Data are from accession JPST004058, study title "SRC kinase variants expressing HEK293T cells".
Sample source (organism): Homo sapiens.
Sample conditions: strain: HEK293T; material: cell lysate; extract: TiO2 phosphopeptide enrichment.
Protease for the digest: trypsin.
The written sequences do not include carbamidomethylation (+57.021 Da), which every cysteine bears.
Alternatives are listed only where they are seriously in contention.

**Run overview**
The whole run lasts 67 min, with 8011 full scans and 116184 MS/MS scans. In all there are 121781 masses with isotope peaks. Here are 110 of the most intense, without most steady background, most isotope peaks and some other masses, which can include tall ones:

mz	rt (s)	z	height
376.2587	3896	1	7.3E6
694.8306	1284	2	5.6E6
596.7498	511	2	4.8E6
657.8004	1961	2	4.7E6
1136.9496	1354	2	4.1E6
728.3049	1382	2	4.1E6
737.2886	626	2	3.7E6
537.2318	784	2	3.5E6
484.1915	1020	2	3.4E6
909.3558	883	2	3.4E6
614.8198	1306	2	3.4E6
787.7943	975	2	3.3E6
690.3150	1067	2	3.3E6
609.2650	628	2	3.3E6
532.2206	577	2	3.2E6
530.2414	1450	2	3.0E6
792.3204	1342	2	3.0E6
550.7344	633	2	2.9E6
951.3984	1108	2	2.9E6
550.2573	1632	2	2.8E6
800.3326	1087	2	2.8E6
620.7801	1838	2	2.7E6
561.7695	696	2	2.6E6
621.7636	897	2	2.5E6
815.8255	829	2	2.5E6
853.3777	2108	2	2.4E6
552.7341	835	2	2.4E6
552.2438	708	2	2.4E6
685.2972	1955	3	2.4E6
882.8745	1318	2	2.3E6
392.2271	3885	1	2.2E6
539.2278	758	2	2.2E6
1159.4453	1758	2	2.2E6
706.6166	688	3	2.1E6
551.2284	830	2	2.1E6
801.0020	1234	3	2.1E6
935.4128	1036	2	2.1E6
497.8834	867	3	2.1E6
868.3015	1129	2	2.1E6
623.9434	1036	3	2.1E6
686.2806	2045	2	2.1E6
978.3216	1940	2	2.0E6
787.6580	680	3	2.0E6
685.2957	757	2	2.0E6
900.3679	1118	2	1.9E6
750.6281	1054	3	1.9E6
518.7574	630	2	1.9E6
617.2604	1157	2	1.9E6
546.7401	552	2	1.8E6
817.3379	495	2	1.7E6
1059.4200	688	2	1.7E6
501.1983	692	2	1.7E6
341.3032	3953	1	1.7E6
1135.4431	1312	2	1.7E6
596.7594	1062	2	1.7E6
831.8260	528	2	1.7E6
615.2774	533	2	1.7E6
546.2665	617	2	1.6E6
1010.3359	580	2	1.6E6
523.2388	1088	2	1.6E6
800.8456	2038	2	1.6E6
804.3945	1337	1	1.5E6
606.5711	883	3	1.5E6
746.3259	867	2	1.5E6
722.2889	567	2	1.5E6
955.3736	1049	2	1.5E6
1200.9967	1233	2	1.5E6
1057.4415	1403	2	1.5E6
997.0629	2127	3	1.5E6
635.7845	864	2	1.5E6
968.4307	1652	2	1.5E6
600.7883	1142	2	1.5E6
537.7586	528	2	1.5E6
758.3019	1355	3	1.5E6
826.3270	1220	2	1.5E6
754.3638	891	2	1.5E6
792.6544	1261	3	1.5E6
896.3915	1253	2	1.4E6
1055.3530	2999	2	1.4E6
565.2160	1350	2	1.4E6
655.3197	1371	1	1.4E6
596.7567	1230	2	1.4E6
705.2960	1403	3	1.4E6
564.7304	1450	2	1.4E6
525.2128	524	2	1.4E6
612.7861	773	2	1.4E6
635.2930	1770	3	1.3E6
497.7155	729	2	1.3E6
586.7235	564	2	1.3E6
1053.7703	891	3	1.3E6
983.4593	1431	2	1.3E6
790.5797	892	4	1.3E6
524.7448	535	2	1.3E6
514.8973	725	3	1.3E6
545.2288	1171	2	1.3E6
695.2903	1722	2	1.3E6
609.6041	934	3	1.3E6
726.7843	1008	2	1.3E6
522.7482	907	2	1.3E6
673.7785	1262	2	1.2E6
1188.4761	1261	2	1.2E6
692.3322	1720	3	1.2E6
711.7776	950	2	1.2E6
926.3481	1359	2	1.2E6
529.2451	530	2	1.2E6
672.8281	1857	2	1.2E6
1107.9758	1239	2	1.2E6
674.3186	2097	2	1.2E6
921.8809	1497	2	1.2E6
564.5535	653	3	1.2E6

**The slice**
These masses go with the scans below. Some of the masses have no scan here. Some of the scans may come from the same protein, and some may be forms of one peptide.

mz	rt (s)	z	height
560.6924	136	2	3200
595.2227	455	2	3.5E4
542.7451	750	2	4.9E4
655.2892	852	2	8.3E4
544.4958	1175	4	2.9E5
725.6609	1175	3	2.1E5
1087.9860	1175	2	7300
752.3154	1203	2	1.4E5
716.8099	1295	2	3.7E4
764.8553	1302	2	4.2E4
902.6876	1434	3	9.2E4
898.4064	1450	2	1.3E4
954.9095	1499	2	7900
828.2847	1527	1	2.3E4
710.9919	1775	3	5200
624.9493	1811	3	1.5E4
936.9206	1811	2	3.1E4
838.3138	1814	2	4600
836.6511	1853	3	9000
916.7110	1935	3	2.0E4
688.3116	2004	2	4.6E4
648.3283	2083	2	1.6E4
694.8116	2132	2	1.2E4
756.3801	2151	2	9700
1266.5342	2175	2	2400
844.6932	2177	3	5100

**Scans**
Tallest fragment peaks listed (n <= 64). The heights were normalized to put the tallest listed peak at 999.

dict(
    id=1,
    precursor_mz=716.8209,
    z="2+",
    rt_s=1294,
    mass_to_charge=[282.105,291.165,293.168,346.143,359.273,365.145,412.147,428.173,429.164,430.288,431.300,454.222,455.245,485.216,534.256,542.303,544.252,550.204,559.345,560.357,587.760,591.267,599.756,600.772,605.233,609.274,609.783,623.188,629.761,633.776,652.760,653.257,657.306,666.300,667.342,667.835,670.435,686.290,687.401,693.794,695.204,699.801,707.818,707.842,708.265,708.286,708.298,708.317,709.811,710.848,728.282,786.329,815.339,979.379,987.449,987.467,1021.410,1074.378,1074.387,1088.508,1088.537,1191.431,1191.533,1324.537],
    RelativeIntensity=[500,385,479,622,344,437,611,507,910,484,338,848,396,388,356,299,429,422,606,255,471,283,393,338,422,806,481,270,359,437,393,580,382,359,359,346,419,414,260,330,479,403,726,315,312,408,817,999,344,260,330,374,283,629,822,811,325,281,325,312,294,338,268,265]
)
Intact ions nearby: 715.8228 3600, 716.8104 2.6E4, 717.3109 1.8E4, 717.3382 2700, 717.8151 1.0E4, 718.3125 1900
Top hit: TNETGY[Phospho]QEAIVK
Assignment confidence: good, 95%
Source protein: Calcium uptake protein 2, mitochondrial (MICU2, Q8IYU8)
What each peak is: 428.173 -> b4-H2O; 429.164 -> b4-NH3; 559.345 -> y5; 600.772 -> y10-NH3 2+; 609.274 -> y10 2+; 666.300 -> y11 2+; 667.835 -> p-H3PO4 2+; 687.401 -> y6; 707.818 -> p-H2O 2+; 708.317 -> p-NH3 2+; 987.449 -> y8; 1074.378 -> b9; 1088.508 -> y9

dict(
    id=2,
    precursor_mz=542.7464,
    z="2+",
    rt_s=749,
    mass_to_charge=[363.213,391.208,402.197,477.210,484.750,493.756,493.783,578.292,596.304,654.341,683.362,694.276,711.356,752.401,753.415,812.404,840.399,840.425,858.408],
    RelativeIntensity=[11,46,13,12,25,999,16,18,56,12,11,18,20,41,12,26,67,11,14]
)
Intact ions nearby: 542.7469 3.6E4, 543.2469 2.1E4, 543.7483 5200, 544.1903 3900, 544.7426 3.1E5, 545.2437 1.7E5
Top hit: AYRPPS[Phospho]GEK
Assignment confidence: firm, 99%
Source protein: NK-tumor recognition protein (NKTR, P30414)
What each peak is: 363.213 -> a3; 391.208 -> b3; 402.197 -> y4-H3PO4; 493.756 -> p-H3PO4 2+; 596.304 -> y6-H3PO4; 654.341 -> b6-H3PO4; 694.276 -> y6; 711.356 -> b7-H3PO4; 752.401 -> y7-H3PO4; 840.399 -> b8-H3PO4

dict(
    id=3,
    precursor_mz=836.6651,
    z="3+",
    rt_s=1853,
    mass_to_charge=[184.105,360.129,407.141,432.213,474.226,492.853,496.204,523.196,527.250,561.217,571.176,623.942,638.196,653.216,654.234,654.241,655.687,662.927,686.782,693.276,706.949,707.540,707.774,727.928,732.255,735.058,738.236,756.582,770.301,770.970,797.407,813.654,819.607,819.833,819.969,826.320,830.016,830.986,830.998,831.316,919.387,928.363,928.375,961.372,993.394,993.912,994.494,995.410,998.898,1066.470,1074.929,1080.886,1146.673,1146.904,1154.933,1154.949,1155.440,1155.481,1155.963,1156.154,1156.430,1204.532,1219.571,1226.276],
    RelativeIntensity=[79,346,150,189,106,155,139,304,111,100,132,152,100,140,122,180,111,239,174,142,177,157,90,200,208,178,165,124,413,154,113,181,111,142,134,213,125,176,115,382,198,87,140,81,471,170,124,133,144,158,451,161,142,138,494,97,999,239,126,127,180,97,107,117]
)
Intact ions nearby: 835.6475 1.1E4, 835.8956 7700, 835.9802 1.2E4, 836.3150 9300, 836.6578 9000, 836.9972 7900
Top hit: AQCYMDTEQY[Phospho]EEAVRDYEK
Assignment confidence: tentative, 45%
Alternative assignments: AQCYMDTEQYEEAVRDY[Phospho]EK - tentative, 40%
Source protein: DnaJ homolog subfamily C member 7 (DNAJC7, Q99615)
What each peak is under the best match: 360.129 -> b3; 432.213 -> y7-NH3 2+; 523.196 -> b4; 654.234 -> b5; 819.833 -> y12 2+; 830.986 -> p-NH3 3+; 831.316 -> p-NH3 3+ 13C; 993.394 -> y15 2+; 1074.929 -> y16 2+; 1154.949 -> y17 2+

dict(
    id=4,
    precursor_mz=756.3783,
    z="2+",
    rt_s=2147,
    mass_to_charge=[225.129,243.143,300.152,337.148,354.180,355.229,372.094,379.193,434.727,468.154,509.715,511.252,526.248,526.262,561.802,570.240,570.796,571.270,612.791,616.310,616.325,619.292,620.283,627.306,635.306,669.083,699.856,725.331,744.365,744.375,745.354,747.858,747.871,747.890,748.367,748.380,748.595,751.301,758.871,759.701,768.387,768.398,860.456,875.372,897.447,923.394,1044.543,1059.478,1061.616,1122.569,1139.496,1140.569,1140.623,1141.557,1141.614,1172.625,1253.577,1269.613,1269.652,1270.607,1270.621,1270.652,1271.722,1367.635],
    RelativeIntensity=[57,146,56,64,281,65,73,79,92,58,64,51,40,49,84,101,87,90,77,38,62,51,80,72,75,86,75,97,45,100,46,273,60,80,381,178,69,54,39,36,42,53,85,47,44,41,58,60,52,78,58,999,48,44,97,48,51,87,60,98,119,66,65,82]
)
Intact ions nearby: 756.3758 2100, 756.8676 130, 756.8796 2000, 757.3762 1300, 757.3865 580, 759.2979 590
Top hit: NKEPGEIQY[Phospho]LIK
Assignment confidence: firm, 99%
Source protein: Chromodomain-helicase-DNA-binding protein 1 (CHD1, O14646)
What each peak is: 243.143 -> b2; 354.180 -> b3-H2O; 526.262 -> b5; 570.240 -> b9 2+; 570.796 -> y9 2+; 616.310 -> y4; 635.306 -> y10 2+; 744.365 -> y5; 747.871 -> p-NH3 2+; 768.387 -> b7; 1122.569 -> y9-H2O; 1139.496 -> b9; 1140.569 -> y9; 1269.613 -> y10; 1270.607 -> y10 13C; 1270.621 -> y10 13C

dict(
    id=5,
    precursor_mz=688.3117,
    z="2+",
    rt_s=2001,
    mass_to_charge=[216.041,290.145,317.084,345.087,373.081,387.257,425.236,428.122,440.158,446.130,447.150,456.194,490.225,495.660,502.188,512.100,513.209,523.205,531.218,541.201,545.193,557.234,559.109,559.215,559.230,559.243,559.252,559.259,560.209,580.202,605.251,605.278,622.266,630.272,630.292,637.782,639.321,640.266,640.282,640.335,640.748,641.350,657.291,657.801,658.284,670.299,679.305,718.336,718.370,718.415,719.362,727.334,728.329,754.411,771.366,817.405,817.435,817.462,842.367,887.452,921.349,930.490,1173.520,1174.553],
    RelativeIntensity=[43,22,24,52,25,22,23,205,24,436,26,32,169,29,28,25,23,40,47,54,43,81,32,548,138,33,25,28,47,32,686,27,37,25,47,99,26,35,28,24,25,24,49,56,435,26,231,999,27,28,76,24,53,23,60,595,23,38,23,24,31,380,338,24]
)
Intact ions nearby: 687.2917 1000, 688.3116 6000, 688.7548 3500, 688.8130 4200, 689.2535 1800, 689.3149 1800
Top hit: TTY[Phospho]LVLDEADR
Assignment confidence: firm, 99%
Source protein: Probable ATP-dependent RNA helicase DDX5 (DDX5, P17844)
What each peak is: 216.041 -> immonium Y(ph); 290.145 -> y2; 345.087 -> int(TY[Phospho]); 428.122 -> b3-H2O; 446.130 -> b3; 490.225 -> y4; 531.218 -> a4; 541.201 -> b4-H2O; 557.234 -> int(TY[Phospho]LV); 559.215 -> b4; 605.251 -> y5; 630.292 -> a5; 637.782 -> y10 2+; 639.321 -> p-H3PO4 2+; 640.266 -> b5-H2O; 658.284 -> b5; 679.305 -> p-H2O 2+; 718.336 -> y6; 771.366 -> b6; 817.405 -> y7; 930.490 -> y8; 1173.520 -> y9

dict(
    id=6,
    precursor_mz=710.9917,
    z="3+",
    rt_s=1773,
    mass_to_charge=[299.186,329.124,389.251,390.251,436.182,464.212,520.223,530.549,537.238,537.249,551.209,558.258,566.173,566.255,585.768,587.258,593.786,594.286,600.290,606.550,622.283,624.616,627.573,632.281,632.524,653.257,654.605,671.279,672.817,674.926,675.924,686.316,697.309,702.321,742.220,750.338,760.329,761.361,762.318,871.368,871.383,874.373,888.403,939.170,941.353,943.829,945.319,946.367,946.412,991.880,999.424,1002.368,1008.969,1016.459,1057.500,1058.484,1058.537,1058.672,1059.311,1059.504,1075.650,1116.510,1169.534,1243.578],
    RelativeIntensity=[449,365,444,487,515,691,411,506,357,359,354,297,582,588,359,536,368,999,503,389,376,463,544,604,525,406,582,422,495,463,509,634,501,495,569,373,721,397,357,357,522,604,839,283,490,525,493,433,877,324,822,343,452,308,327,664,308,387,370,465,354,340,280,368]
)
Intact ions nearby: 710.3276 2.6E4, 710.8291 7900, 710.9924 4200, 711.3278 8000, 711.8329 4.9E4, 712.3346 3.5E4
Top hit: RPFDGEDGALGQQQY[Phospho]LTR
Assignment confidence: firm, 99%
Source protein: Chromodomain-helicase-DNA-binding protein 9 (CHD9, Q3L8U1)
What each peak is: 389.251 -> y3; 436.182 -> y6-NH3 2+; 537.238 -> y8 2+; 558.258 -> b11 2+; 593.786 -> y9 2+; 622.283 -> b12 2+; 632.281 -> y4; 686.316 -> b13 2+; 702.321 -> b6; 750.338 -> b14 2+; 760.329 -> y5; 871.368 -> y6-NH3; 874.373 -> b8; 888.403 -> y6; 999.424 -> y7-NH3; 1016.459 -> y7; 1058.484 -> b10; 1169.534 -> y9-NH3; 1243.578 -> b12

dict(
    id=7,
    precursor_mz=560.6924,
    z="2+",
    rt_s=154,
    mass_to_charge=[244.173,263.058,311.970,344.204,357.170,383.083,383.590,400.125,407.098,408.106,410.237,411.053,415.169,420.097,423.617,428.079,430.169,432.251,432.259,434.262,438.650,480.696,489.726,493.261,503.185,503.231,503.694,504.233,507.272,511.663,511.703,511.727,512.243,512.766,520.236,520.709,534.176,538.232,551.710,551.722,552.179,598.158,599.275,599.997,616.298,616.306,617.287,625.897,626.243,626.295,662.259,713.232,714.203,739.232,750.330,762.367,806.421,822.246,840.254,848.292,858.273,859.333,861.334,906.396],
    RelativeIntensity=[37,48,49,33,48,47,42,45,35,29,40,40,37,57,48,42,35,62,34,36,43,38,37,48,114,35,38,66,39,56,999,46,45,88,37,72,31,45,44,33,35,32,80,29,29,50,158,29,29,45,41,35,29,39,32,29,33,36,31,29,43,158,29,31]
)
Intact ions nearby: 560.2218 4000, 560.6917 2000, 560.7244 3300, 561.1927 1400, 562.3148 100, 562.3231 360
Top hit: YY[Phospho]S[Phospho]DREK
Assignment confidence: good, 90%
Source protein: Chromodomain-helicase-DNA-binding protein 1 (CHD1, O14646)
What each peak is: 407.098 -> b2; 430.169 -> y6-H3PO4 2+; 432.259 -> y3; 438.650 -> b6-H3PO4 2+; 511.703 -> p-H3PO4 2+; 552.179 -> p-NH3 2+; 616.306 -> y5-H3PO4; 859.333 -> y6-H3PO4

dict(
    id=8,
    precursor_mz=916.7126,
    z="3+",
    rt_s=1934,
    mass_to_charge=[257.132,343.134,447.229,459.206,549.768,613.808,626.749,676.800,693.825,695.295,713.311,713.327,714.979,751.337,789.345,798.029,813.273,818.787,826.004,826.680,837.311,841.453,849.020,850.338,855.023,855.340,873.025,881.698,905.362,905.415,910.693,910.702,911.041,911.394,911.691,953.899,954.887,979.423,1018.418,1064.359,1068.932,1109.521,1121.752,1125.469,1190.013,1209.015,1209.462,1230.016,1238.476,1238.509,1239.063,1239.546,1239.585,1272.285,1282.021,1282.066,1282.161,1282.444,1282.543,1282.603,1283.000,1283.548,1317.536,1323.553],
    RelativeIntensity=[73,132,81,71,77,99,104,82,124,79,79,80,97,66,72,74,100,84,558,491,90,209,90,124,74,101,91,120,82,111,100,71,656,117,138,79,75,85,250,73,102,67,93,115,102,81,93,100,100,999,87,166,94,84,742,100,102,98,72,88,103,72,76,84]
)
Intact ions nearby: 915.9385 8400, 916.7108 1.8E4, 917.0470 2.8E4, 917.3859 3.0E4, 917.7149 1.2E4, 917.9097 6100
Top hit: NASPEDVEY[Phospho]YNCQQELTDDLHK
Assignment confidence: fair, 65%
Alternative assignments: NASPEDVEYY[Phospho]NCQQELTDDLHK - speculative, 20%
Source protein: Chromodomain-helicase-DNA-binding protein 1 (CHD1, O14646)
What each peak is under the best match: 549.768 -> y9 2+; 613.808 -> y10 2+; 693.825 -> y11 2+; 695.295 -> b7-H2O; 713.311 -> b7; 813.273 -> int(PEDVEY[Phospho]); 841.453 -> y7; 855.023 -> y20 3+; 910.702 -> p-H2O 3+; 911.041 -> p-NH3 3+; 953.899 -> y14 2+; 1018.418 -> y15 2+; 1125.469 -> y17 2+; 1230.016 -> y19-NH3 2+; 1238.509 -> y19 2+; 1282.021 -> y20 2+; 1317.536 -> y21 2+

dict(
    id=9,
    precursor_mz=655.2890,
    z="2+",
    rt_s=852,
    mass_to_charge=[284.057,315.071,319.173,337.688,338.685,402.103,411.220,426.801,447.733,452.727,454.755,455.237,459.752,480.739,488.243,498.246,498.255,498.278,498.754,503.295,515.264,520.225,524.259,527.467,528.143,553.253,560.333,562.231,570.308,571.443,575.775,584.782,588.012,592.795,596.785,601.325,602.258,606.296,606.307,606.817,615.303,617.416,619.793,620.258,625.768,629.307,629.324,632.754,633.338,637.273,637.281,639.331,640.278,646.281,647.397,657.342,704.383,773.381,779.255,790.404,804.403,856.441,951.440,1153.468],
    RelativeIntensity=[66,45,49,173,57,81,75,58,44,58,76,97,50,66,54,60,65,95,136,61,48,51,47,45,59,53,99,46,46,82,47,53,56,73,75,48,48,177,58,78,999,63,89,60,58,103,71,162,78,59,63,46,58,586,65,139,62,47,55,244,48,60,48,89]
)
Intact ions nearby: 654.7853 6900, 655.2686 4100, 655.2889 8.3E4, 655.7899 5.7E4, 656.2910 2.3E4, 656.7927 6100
Top hit: unidentified

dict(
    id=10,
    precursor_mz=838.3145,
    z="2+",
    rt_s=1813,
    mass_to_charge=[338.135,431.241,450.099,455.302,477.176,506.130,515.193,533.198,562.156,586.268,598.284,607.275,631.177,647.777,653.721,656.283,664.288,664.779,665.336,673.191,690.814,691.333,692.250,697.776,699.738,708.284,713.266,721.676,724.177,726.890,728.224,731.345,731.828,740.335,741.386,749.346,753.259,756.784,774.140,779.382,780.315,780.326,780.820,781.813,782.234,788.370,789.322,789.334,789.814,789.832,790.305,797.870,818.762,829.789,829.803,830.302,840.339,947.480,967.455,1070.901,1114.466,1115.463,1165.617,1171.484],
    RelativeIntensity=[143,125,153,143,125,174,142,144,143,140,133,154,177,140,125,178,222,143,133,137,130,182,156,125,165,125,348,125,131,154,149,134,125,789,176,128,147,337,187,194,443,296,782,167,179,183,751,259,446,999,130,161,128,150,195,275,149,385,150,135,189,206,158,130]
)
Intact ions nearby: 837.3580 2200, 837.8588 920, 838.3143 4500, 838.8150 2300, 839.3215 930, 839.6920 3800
Top hit: YSSS[Phospho]GS[Phospho]PANSFHFK
Assignment confidence: fair, 65%
Alternative assignments: YSS[Phospho]SGS[Phospho]PANSFHFK - speculative, 30%
Source protein: Eukaryotic elongation factor 2 kinase (EEF2K, O00418)
What each peak is under the best match: 338.135 -> b3; 431.241 -> y3; 562.156 -> b5; 631.177 -> b6-H3PO4; 664.288 -> y12-H3PO4 2+; 665.336 -> y5; 713.266 -> y12 2+; 728.224 -> b7-H3PO4; 756.784 -> y13 2+; 779.382 -> y6; 789.322 -> p-H3PO4 2+; 829.803 -> p-NH3 2+; 830.302 -> p-NH3 2+ 13C; 947.480 -> y8; 1114.466 -> y9; 1115.463 -> y9 13C; 1171.484 -> y10

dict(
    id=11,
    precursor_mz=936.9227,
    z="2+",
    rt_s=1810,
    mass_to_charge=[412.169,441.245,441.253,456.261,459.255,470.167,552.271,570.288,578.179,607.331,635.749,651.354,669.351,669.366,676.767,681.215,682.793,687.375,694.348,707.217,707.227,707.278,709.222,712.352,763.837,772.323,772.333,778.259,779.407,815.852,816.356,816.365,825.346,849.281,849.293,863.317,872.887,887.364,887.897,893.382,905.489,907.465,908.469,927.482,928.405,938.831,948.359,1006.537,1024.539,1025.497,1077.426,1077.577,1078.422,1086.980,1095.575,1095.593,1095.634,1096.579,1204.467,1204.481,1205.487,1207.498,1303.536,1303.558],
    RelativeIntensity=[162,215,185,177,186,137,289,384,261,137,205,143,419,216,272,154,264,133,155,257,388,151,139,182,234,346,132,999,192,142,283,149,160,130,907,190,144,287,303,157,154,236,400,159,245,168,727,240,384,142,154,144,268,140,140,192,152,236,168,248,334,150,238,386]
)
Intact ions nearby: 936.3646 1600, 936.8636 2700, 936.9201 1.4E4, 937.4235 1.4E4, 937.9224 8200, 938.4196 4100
Top hit: ELAQQVQQVAAEY[Phospho]CR
Assignment confidence: firm, 99%
Source protein: Probable ATP-dependent RNA helicase DDX5 (DDX5, P17844)
What each peak is: 441.245 -> int(LAQQ); 552.271 -> b5-H2O; 570.288 -> b5; 578.179 -> y3; 651.354 -> b6-H2O; 669.351 -> b6; 707.217 -> y4; 778.259 -> y5; 779.407 -> b7-H2O; 815.852 -> y13 2+; 849.293 -> y6; 907.465 -> b8-H2O; 928.405 -> p-NH3 2+; 948.359 -> y7; 1006.537 -> b9-H2O; 1024.539 -> b9; 1077.577 -> b10-H2O; 1095.575 -> b10; 1204.481 -> y9; 1205.487 -> y9 13C; 1303.558 -> y10

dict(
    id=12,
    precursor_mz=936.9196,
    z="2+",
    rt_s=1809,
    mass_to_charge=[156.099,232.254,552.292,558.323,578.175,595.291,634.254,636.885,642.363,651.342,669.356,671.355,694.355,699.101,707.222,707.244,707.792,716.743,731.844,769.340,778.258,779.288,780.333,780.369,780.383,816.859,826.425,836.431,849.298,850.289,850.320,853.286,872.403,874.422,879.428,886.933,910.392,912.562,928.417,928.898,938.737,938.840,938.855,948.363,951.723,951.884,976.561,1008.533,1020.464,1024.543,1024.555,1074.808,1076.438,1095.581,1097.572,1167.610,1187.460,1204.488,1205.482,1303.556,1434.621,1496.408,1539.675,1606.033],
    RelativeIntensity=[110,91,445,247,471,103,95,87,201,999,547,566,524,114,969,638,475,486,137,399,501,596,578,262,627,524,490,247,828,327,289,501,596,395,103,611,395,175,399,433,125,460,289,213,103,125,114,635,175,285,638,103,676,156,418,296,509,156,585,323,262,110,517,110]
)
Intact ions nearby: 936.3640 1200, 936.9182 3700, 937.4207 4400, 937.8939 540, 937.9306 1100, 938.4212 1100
The same precursor as scan 11 and at about the same time. Shared peaks include that scan's b10, y3, y4, y5, y6, y7, y9 and y10.
Top hit: ELAQQVQQVAAEY[Phospho]CR
Assignment confidence: firm, 99%
Source protein: Probable ATP-dependent RNA helicase DDX5 (DDX5, P17844)
What each peak is: 578.175 -> y3; 651.342 -> b6-H2O; 669.356 -> b6; 707.222 -> y4; 707.792 -> y11-NH3 2+; 778.258 -> y5; 780.333 -> y12 2+; 780.383 -> b7-NH3; 849.298 -> y6; 872.403 -> y14 2+; 928.417 -> p-NH3 2+; 948.363 -> y7; 1024.543 -> b9; 1076.438 -> y8; 1095.581 -> b10; 1187.460 -> y9-NH3; 1204.488 -> y9; 1303.556 -> y10

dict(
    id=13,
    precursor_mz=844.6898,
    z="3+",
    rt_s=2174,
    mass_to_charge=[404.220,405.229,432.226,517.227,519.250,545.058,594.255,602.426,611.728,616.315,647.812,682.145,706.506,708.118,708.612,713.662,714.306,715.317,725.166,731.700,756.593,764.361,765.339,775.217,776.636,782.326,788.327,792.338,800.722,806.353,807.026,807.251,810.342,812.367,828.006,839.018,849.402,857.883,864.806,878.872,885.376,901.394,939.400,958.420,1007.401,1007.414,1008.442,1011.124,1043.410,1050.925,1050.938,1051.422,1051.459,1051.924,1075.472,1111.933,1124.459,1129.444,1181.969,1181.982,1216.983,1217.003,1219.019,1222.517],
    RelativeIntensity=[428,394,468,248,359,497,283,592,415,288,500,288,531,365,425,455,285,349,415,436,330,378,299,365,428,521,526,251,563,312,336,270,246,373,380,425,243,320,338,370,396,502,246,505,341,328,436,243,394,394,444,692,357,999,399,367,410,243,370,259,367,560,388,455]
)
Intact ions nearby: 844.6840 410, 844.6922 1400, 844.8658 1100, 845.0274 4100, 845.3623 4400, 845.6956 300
Top hit: VANFSNMDEDDIELEPERNS[Phospho]K
Assignment confidence: good, 90%
Source protein: Chromodomain-helicase-DNA-binding protein 1 (CHD1, O14646)
What each peak is: 432.226 -> b4; 519.250 -> b5; 647.812 -> y10 2+; 792.338 -> y6-H2O; 810.342 -> y6; 839.018 -> p-NH3 3+; 901.394 -> y15-H3PO4 2+; 939.400 -> y7; 958.420 -> y16-H3PO4 2+; 1007.414 -> y16 2+; 1050.925 -> y17 2+; 1051.422 -> y17 2+ 13C; 1051.924 -> y17 2+ 13C2; 1075.472 -> y18-H3PO4 2+; 1124.459 -> y18 2+; 1217.003 -> y20 2+

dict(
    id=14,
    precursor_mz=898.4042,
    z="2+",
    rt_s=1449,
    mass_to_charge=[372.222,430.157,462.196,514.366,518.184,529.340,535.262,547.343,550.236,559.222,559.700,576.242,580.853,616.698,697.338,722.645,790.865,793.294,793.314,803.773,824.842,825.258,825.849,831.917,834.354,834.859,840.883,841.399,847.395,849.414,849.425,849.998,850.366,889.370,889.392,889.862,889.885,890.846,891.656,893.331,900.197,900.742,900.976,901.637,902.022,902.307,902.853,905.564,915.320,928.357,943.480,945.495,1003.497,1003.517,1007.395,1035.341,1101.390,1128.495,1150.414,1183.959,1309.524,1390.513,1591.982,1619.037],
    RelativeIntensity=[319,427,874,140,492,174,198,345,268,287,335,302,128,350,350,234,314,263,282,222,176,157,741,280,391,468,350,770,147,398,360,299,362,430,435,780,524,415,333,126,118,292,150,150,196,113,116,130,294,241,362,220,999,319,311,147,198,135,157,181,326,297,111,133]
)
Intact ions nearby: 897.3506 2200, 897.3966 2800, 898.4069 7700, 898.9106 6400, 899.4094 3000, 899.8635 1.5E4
Top hit: DRENYDRGY[Phospho]SSLLK
Assignment confidence: good, 85%
Alternative assignments: none of these - speculative, 15%
Source protein: Probable ATP-dependent RNA helicase DDX5 (DDX5, P17844)
What each peak is: 529.340 -> y5-H2O; 547.343 -> y5; 793.314 -> b6; 840.883 -> y13 2+; 847.395 -> y7; 849.414 -> p-H3PO4 2+; 889.392 -> p-H2O 2+; 889.885 -> p-NH3 2+; 1003.497 -> y8

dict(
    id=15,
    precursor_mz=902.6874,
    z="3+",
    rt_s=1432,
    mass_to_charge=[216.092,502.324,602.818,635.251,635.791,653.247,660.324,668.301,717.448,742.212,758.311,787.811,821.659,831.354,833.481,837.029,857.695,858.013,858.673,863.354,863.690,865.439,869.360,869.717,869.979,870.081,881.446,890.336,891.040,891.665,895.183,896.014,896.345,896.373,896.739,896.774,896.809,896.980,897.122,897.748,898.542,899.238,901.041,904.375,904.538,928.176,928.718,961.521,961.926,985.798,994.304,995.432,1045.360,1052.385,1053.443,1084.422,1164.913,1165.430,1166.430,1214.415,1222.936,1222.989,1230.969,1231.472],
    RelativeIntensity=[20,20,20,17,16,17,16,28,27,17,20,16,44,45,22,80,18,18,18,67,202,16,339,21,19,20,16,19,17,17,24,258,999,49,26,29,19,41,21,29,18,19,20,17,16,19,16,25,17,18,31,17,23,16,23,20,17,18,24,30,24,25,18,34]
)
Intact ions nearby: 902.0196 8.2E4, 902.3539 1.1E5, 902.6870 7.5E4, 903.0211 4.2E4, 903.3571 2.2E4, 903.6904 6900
Top hit: DHDHLDNHRESENSGDSGY[Phospho]PSEK picked at isotope +1
Assignment confidence: speculative, 20%
Alternative assignments: DHDHLDNHRESENS[Phospho]GDSGYPSEK picked at isotope +1 - speculative, 10%; DHDHLDNHRES[Phospho]ENSGDSGYPSEK picked at isotope +1 - speculative, 10%; DHDHLDNHRESENSGDSGYPS[Phospho]EK picked at isotope +1 - speculative, 5%; none of these - tentative, 55%
Source protein: Eukaryotic elongation factor 2 kinase (EEF2K, O00418), if the peptide is right
What each peak is under the best match: 863.354 -> b15-H2O 2+; 896.345 -> p-H2O 3+

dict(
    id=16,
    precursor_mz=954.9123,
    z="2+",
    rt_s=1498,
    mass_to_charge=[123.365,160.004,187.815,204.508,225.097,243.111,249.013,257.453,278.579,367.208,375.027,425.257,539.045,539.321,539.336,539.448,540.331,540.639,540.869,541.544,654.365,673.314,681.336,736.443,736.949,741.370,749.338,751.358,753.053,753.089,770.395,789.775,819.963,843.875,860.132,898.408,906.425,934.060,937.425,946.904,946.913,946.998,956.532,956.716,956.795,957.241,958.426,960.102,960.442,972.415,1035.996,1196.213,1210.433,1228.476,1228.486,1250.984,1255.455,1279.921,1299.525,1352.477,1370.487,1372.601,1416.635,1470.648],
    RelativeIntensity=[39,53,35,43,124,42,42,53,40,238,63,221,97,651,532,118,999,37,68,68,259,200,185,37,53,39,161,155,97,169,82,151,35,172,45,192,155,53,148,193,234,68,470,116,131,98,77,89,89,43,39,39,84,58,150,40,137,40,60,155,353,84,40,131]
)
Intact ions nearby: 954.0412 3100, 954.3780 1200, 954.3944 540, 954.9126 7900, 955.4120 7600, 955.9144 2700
Top hit: HSGISQASEY[Phospho]DDPPGLR
Assignment confidence: fair, 65%
Alternative assignments: none of these - speculative, 35%
Source protein: CCR4-NOT transcription complex subunit 1 (CNOT1, A5YKK6), if the peptide is right
What each peak is: 225.097 -> b2; 425.257 -> y4-NH3; 539.336 -> y5; 654.365 -> y6; 681.336 -> b7; 1228.486 -> y10; 1255.455 -> b11; 1299.525 -> y11; 1352.477 -> b12-H2O; 1370.487 -> b12

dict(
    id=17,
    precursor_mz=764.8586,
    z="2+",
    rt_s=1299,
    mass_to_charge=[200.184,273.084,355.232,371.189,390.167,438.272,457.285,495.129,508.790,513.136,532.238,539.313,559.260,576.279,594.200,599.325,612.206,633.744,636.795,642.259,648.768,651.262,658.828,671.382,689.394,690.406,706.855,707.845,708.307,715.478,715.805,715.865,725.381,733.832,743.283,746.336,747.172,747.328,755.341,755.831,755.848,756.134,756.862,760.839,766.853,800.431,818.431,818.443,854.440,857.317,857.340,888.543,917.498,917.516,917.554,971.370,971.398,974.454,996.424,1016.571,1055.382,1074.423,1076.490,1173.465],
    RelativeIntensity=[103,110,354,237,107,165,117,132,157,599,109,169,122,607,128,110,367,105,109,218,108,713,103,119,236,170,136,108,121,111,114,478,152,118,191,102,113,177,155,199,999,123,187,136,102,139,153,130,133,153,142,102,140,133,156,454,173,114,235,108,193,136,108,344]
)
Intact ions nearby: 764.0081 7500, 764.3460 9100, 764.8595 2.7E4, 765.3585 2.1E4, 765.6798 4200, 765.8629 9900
Top hit: SSKT[Phospho]ASTNNIAQAR
Assignment confidence: speculative, 20%
Alternative assignments: S[Phospho]SKTASTNNIAQAR - speculative, 15%; RVKT[Phospho]QSESGDVSR - speculative, 15%; none of these - tentative, 50%
Source protein: Guanine nucleotide-binding protein G(I)/G(S)/G(O) subunit gamma-12 (GNG12, Q9UBI6), if the peptide is right
What each peak is under the best match: 642.259 -> b6; 715.865 -> p-H3PO4 2+; 743.283 -> b7; 755.848 -> p-H2O 2+; 857.340 -> b8; 971.370 -> b9

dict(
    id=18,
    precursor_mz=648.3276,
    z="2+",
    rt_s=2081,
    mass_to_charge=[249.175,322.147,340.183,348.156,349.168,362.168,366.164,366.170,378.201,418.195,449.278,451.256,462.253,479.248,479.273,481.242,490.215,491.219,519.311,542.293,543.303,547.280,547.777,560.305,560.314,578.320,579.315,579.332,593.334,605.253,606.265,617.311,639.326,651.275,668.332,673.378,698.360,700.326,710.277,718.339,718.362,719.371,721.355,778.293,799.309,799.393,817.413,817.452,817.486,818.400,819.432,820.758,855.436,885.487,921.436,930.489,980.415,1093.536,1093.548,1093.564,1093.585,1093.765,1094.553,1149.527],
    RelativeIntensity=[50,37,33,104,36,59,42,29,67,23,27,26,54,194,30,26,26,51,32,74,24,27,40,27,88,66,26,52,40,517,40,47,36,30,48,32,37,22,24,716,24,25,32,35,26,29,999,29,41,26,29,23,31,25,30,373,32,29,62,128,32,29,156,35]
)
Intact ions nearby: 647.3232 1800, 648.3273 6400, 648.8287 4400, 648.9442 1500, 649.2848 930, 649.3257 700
Compared with scan 5, this peptide measures about 79.97 Da lighter. Recurring here: scan 5's y5, y6, y7 and y8. Shifted by that mass: scan 5's b3 to 366.164, b4 to 479.248, b5 to 578.320, y9 to 1093.548.
Top hit: TTYLVLDEADR
Assignment confidence: firm, 99%
Source protein: Probable ATP-dependent RNA helicase DDX5 (DDX5, P17844)
What each peak is: 348.156 -> b3-H2O; 366.164 -> b3; 378.201 -> int(TYL); 451.256 -> a4; 479.248 -> b4; 547.280 -> y9 2+; 560.305 -> b5-H2O; 578.320 -> b5; 605.253 -> y5; 639.326 -> p-H2O 2+; 700.326 -> y6-H2O; 718.339 -> y6; 799.393 -> y7-H2O; 817.413 -> y7; 930.489 -> y8; 1093.548 -> y9

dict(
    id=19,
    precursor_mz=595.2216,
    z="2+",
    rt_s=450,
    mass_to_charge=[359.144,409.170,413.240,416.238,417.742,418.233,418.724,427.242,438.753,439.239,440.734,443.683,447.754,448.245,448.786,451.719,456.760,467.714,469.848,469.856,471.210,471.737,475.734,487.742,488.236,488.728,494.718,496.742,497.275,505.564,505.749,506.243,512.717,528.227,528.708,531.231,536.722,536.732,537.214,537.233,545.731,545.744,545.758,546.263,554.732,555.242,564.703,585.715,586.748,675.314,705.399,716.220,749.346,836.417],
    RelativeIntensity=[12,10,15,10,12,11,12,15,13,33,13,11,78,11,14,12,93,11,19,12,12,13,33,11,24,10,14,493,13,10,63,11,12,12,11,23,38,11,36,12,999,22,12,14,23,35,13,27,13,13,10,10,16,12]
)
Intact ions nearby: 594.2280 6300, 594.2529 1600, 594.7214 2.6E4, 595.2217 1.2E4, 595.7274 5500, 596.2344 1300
Top hit: DS[Phospho]ASPPGRS[Phospho]R
Assignment confidence: fair, 70%
Alternative assignments: DSAS[Phospho]PPGRS[Phospho]R - speculative, 15%
Source protein: Conserved oligomeric Golgi complex subunit 5 (COG5, Q9UP83)
What each peak is under the best match: 488.728 -> y9-H3PO4 2+; 528.708 -> y9-H2O 2+; 537.233 -> b6-H3PO4; 555.242 -> y4; 749.346 -> y6

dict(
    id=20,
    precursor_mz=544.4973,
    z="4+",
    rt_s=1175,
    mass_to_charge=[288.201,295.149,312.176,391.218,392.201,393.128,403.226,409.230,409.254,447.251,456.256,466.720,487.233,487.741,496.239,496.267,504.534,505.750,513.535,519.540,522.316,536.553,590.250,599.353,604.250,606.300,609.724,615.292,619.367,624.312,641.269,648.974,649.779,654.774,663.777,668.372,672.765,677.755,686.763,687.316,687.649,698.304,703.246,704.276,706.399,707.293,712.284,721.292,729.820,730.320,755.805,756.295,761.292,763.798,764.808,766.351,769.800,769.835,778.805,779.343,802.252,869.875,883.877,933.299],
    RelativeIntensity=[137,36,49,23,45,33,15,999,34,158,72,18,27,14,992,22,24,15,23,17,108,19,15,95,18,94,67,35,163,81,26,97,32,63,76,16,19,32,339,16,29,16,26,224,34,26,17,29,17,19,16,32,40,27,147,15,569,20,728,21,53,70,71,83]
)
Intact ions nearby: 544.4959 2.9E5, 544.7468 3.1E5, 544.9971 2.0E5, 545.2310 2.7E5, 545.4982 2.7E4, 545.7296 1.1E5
Top hit: DDTSRY[Phospho]DERPGPSPLPHR
Assignment confidence: good, 85%
Alternative assignments: DDTS[Phospho]RYDERPGPSPLPHR - speculative, 10%
Source protein: U1 small nuclear ribonucleoprotein 70 kDa (SNRNP70, P08621)
What each peak is under the best match: 295.149 -> y2-NH3; 312.176 -> y2; 391.218 -> y3-H2O; 392.201 -> y3-NH3; 409.230 -> y3; 519.540 -> b13 3+; 522.316 -> y4; 609.724 -> b9 2+; 615.292 -> y15 3+; 619.367 -> y5; 648.974 -> y16 3+; 677.755 -> b11-H2O 2+; 686.763 -> b11 2+; 687.316 -> y17 3+; 687.649 -> y17 3+ 13C; 706.399 -> y6; 769.800 -> b13-H2O 2+; 778.805 -> b13 2+; 883.877 -> b15 2+; 933.299 -> b7

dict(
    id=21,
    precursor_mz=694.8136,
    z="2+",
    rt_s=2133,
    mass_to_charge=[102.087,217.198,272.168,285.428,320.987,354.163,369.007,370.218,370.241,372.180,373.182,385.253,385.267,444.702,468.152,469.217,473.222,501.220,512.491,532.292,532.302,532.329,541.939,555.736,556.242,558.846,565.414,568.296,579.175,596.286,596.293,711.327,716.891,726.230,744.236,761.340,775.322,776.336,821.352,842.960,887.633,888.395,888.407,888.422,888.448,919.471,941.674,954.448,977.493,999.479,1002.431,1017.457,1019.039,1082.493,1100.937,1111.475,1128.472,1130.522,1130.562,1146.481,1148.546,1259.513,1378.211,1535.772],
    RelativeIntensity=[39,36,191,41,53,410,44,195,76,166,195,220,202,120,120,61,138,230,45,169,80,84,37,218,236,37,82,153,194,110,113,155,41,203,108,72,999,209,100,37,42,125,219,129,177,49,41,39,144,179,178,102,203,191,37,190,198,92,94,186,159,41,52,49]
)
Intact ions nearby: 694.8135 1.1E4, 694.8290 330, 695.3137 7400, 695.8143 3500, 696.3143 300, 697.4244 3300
Top hit: ELEEIY[Phospho]M[Oxidation]LPR
Assignment confidence: firm, 99%
Source protein: Chromodomain-helicase-DNA-binding protein 1 (CHD1, O14646) (or a close relative)
What each peak is: 272.168 -> y2; 354.163 -> b3-H2O; 372.180 -> b3; 385.253 -> y3; 444.702 -> y6 2+; 473.222 -> a4; 501.220 -> b4; 532.292 -> y4; 596.293 -> b5-H2O; 711.327 -> y5-CH4SO; 775.322 -> y5; 888.407 -> y6; 1017.457 -> y7; 1082.493 -> y8-CH4SO; 1128.472 -> y8-H2O; 1146.481 -> y8

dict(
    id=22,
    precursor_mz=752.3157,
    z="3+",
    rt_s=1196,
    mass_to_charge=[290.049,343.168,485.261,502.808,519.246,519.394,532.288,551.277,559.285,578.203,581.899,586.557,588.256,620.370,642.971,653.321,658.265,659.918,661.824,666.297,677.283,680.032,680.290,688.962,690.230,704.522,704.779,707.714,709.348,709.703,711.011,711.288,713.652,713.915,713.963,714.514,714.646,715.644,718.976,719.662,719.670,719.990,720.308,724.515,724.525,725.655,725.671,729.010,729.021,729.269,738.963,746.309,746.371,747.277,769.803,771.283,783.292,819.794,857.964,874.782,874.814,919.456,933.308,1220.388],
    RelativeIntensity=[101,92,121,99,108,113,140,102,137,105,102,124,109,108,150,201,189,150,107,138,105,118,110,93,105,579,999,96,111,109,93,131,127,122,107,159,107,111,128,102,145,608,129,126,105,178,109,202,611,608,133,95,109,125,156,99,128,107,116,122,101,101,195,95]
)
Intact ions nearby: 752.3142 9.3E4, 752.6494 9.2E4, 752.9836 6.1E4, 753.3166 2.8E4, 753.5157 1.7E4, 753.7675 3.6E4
Top hit: DDTSRY[Phospho]DERPGPS[Phospho]PLPHR
Assignment confidence: tentative, 45%
Alternative assignments: DDTS[Phospho]RYDERPGPS[Phospho]PLPHR - speculative, 10%; none of these - tentative, 45%
Source protein: U1 small nuclear ribonucleoprotein 70 kDa (SNRNP70, P08621), if the peptide is right
What each peak is under the best match: 519.246 -> y9 2+; 653.321 -> y11-NH3 2+; 661.824 -> y11 2+; 719.662 -> p-H3PO4 3+; 746.309 -> p-H2O 3+; 769.803 -> b13-H3PO4 2+; 933.308 -> b7

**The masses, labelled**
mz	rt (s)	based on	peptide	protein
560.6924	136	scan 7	YY[Phospho]S[Phospho]DREK	CHD1
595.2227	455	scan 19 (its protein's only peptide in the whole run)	DS[Phospho]ASPPGRS[Phospho]R (site uncertain)	COG5 (rests on one peptide)
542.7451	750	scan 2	AYRPPS[Phospho]GEK	NKTR
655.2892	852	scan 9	no label	-
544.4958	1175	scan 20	DDTSRY[Phospho]DERPGPSPLPHR (site uncertain)	SNRNP70
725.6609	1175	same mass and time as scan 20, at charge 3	DDTSRY[Phospho]DERPGPSPLPHR (site uncertain)	SNRNP70
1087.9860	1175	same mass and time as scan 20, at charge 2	DDTSRY[Phospho]DERPGPSPLPHR (site uncertain)	SNRNP70
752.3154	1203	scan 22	DDTSRY[Phospho]DERPGPS[Phospho]PLPHR (only a guess)	SNRNP70, if the peptide is right
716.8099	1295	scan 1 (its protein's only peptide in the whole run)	TNETGY[Phospho]QEAIVK	MICU2 (rests on one peptide)
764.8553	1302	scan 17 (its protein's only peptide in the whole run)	SSKT[Phospho]ASTNNIAQAR (only a guess)	GNG12, if the peptide is right (rests on one peptide)
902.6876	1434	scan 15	DHDHLDNHRESENSGDSGY[Phospho]PSEK picked at isotope +1 (only a guess)	EEF2K, if the peptide is right
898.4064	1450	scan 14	DRENYDRGY[Phospho]SSLLK	DDX5
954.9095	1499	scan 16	HSGISQASEY[Phospho]DDPPGLR (uncertain)	CNOT1, if the peptide is right
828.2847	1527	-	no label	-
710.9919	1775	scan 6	RPFDGEDGALGQQQY[Phospho]LTR	CHD9
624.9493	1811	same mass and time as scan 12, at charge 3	ELAQQVQQVAAEY[Phospho]CR	DDX5
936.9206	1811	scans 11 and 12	ELAQQVQQVAAEY[Phospho]CR	DDX5
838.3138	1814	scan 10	YSSS[Phospho]GS[Phospho]PANSFHFK (site uncertain)	EEF2K
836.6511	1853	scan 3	AQCYMDTEQY[Phospho]EEAVRDYEK (site uncertain)	DNAJC7
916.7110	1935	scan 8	NASPEDVEY[Phospho]YNCQQELTDDLHK (site uncertain)	CHD1
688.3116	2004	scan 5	TTY[Phospho]LVLDEADR	DDX5
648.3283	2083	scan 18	TTYLVLDEADR	DDX5
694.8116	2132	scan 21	ELEEIY[Phospho]M[Oxidation]LPR	CHD1 (or a close relative)
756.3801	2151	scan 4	NKEPGEIQY[Phospho]LIK	CHD1
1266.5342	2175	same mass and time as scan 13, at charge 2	VANFSNMDEDDIELEPERNS[Phospho]K	CHD1
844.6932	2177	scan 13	VANFSNMDEDDIELEPERNS[Phospho]K	CHD1

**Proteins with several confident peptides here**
- Scans 4, 7, 8, 13 and 21: 5 peptides of Chromodomain-helicase-DNA-binding protein 1 (CHD1, O14646). These scans cover residues 310-321, 365-386, 1021-1041, 1063-1072 and 1597-1603 of its 1710 residues. 1 of the peptides could also come from a close relative.
- Scans 5, 11, 12, 14 and 18: 3 peptides of Probable ATP-dependent RNA helicase DDX5 (DDX5, P17844). These scans cover residues 178-192, 242-252 and 510-523 of its 614 residues.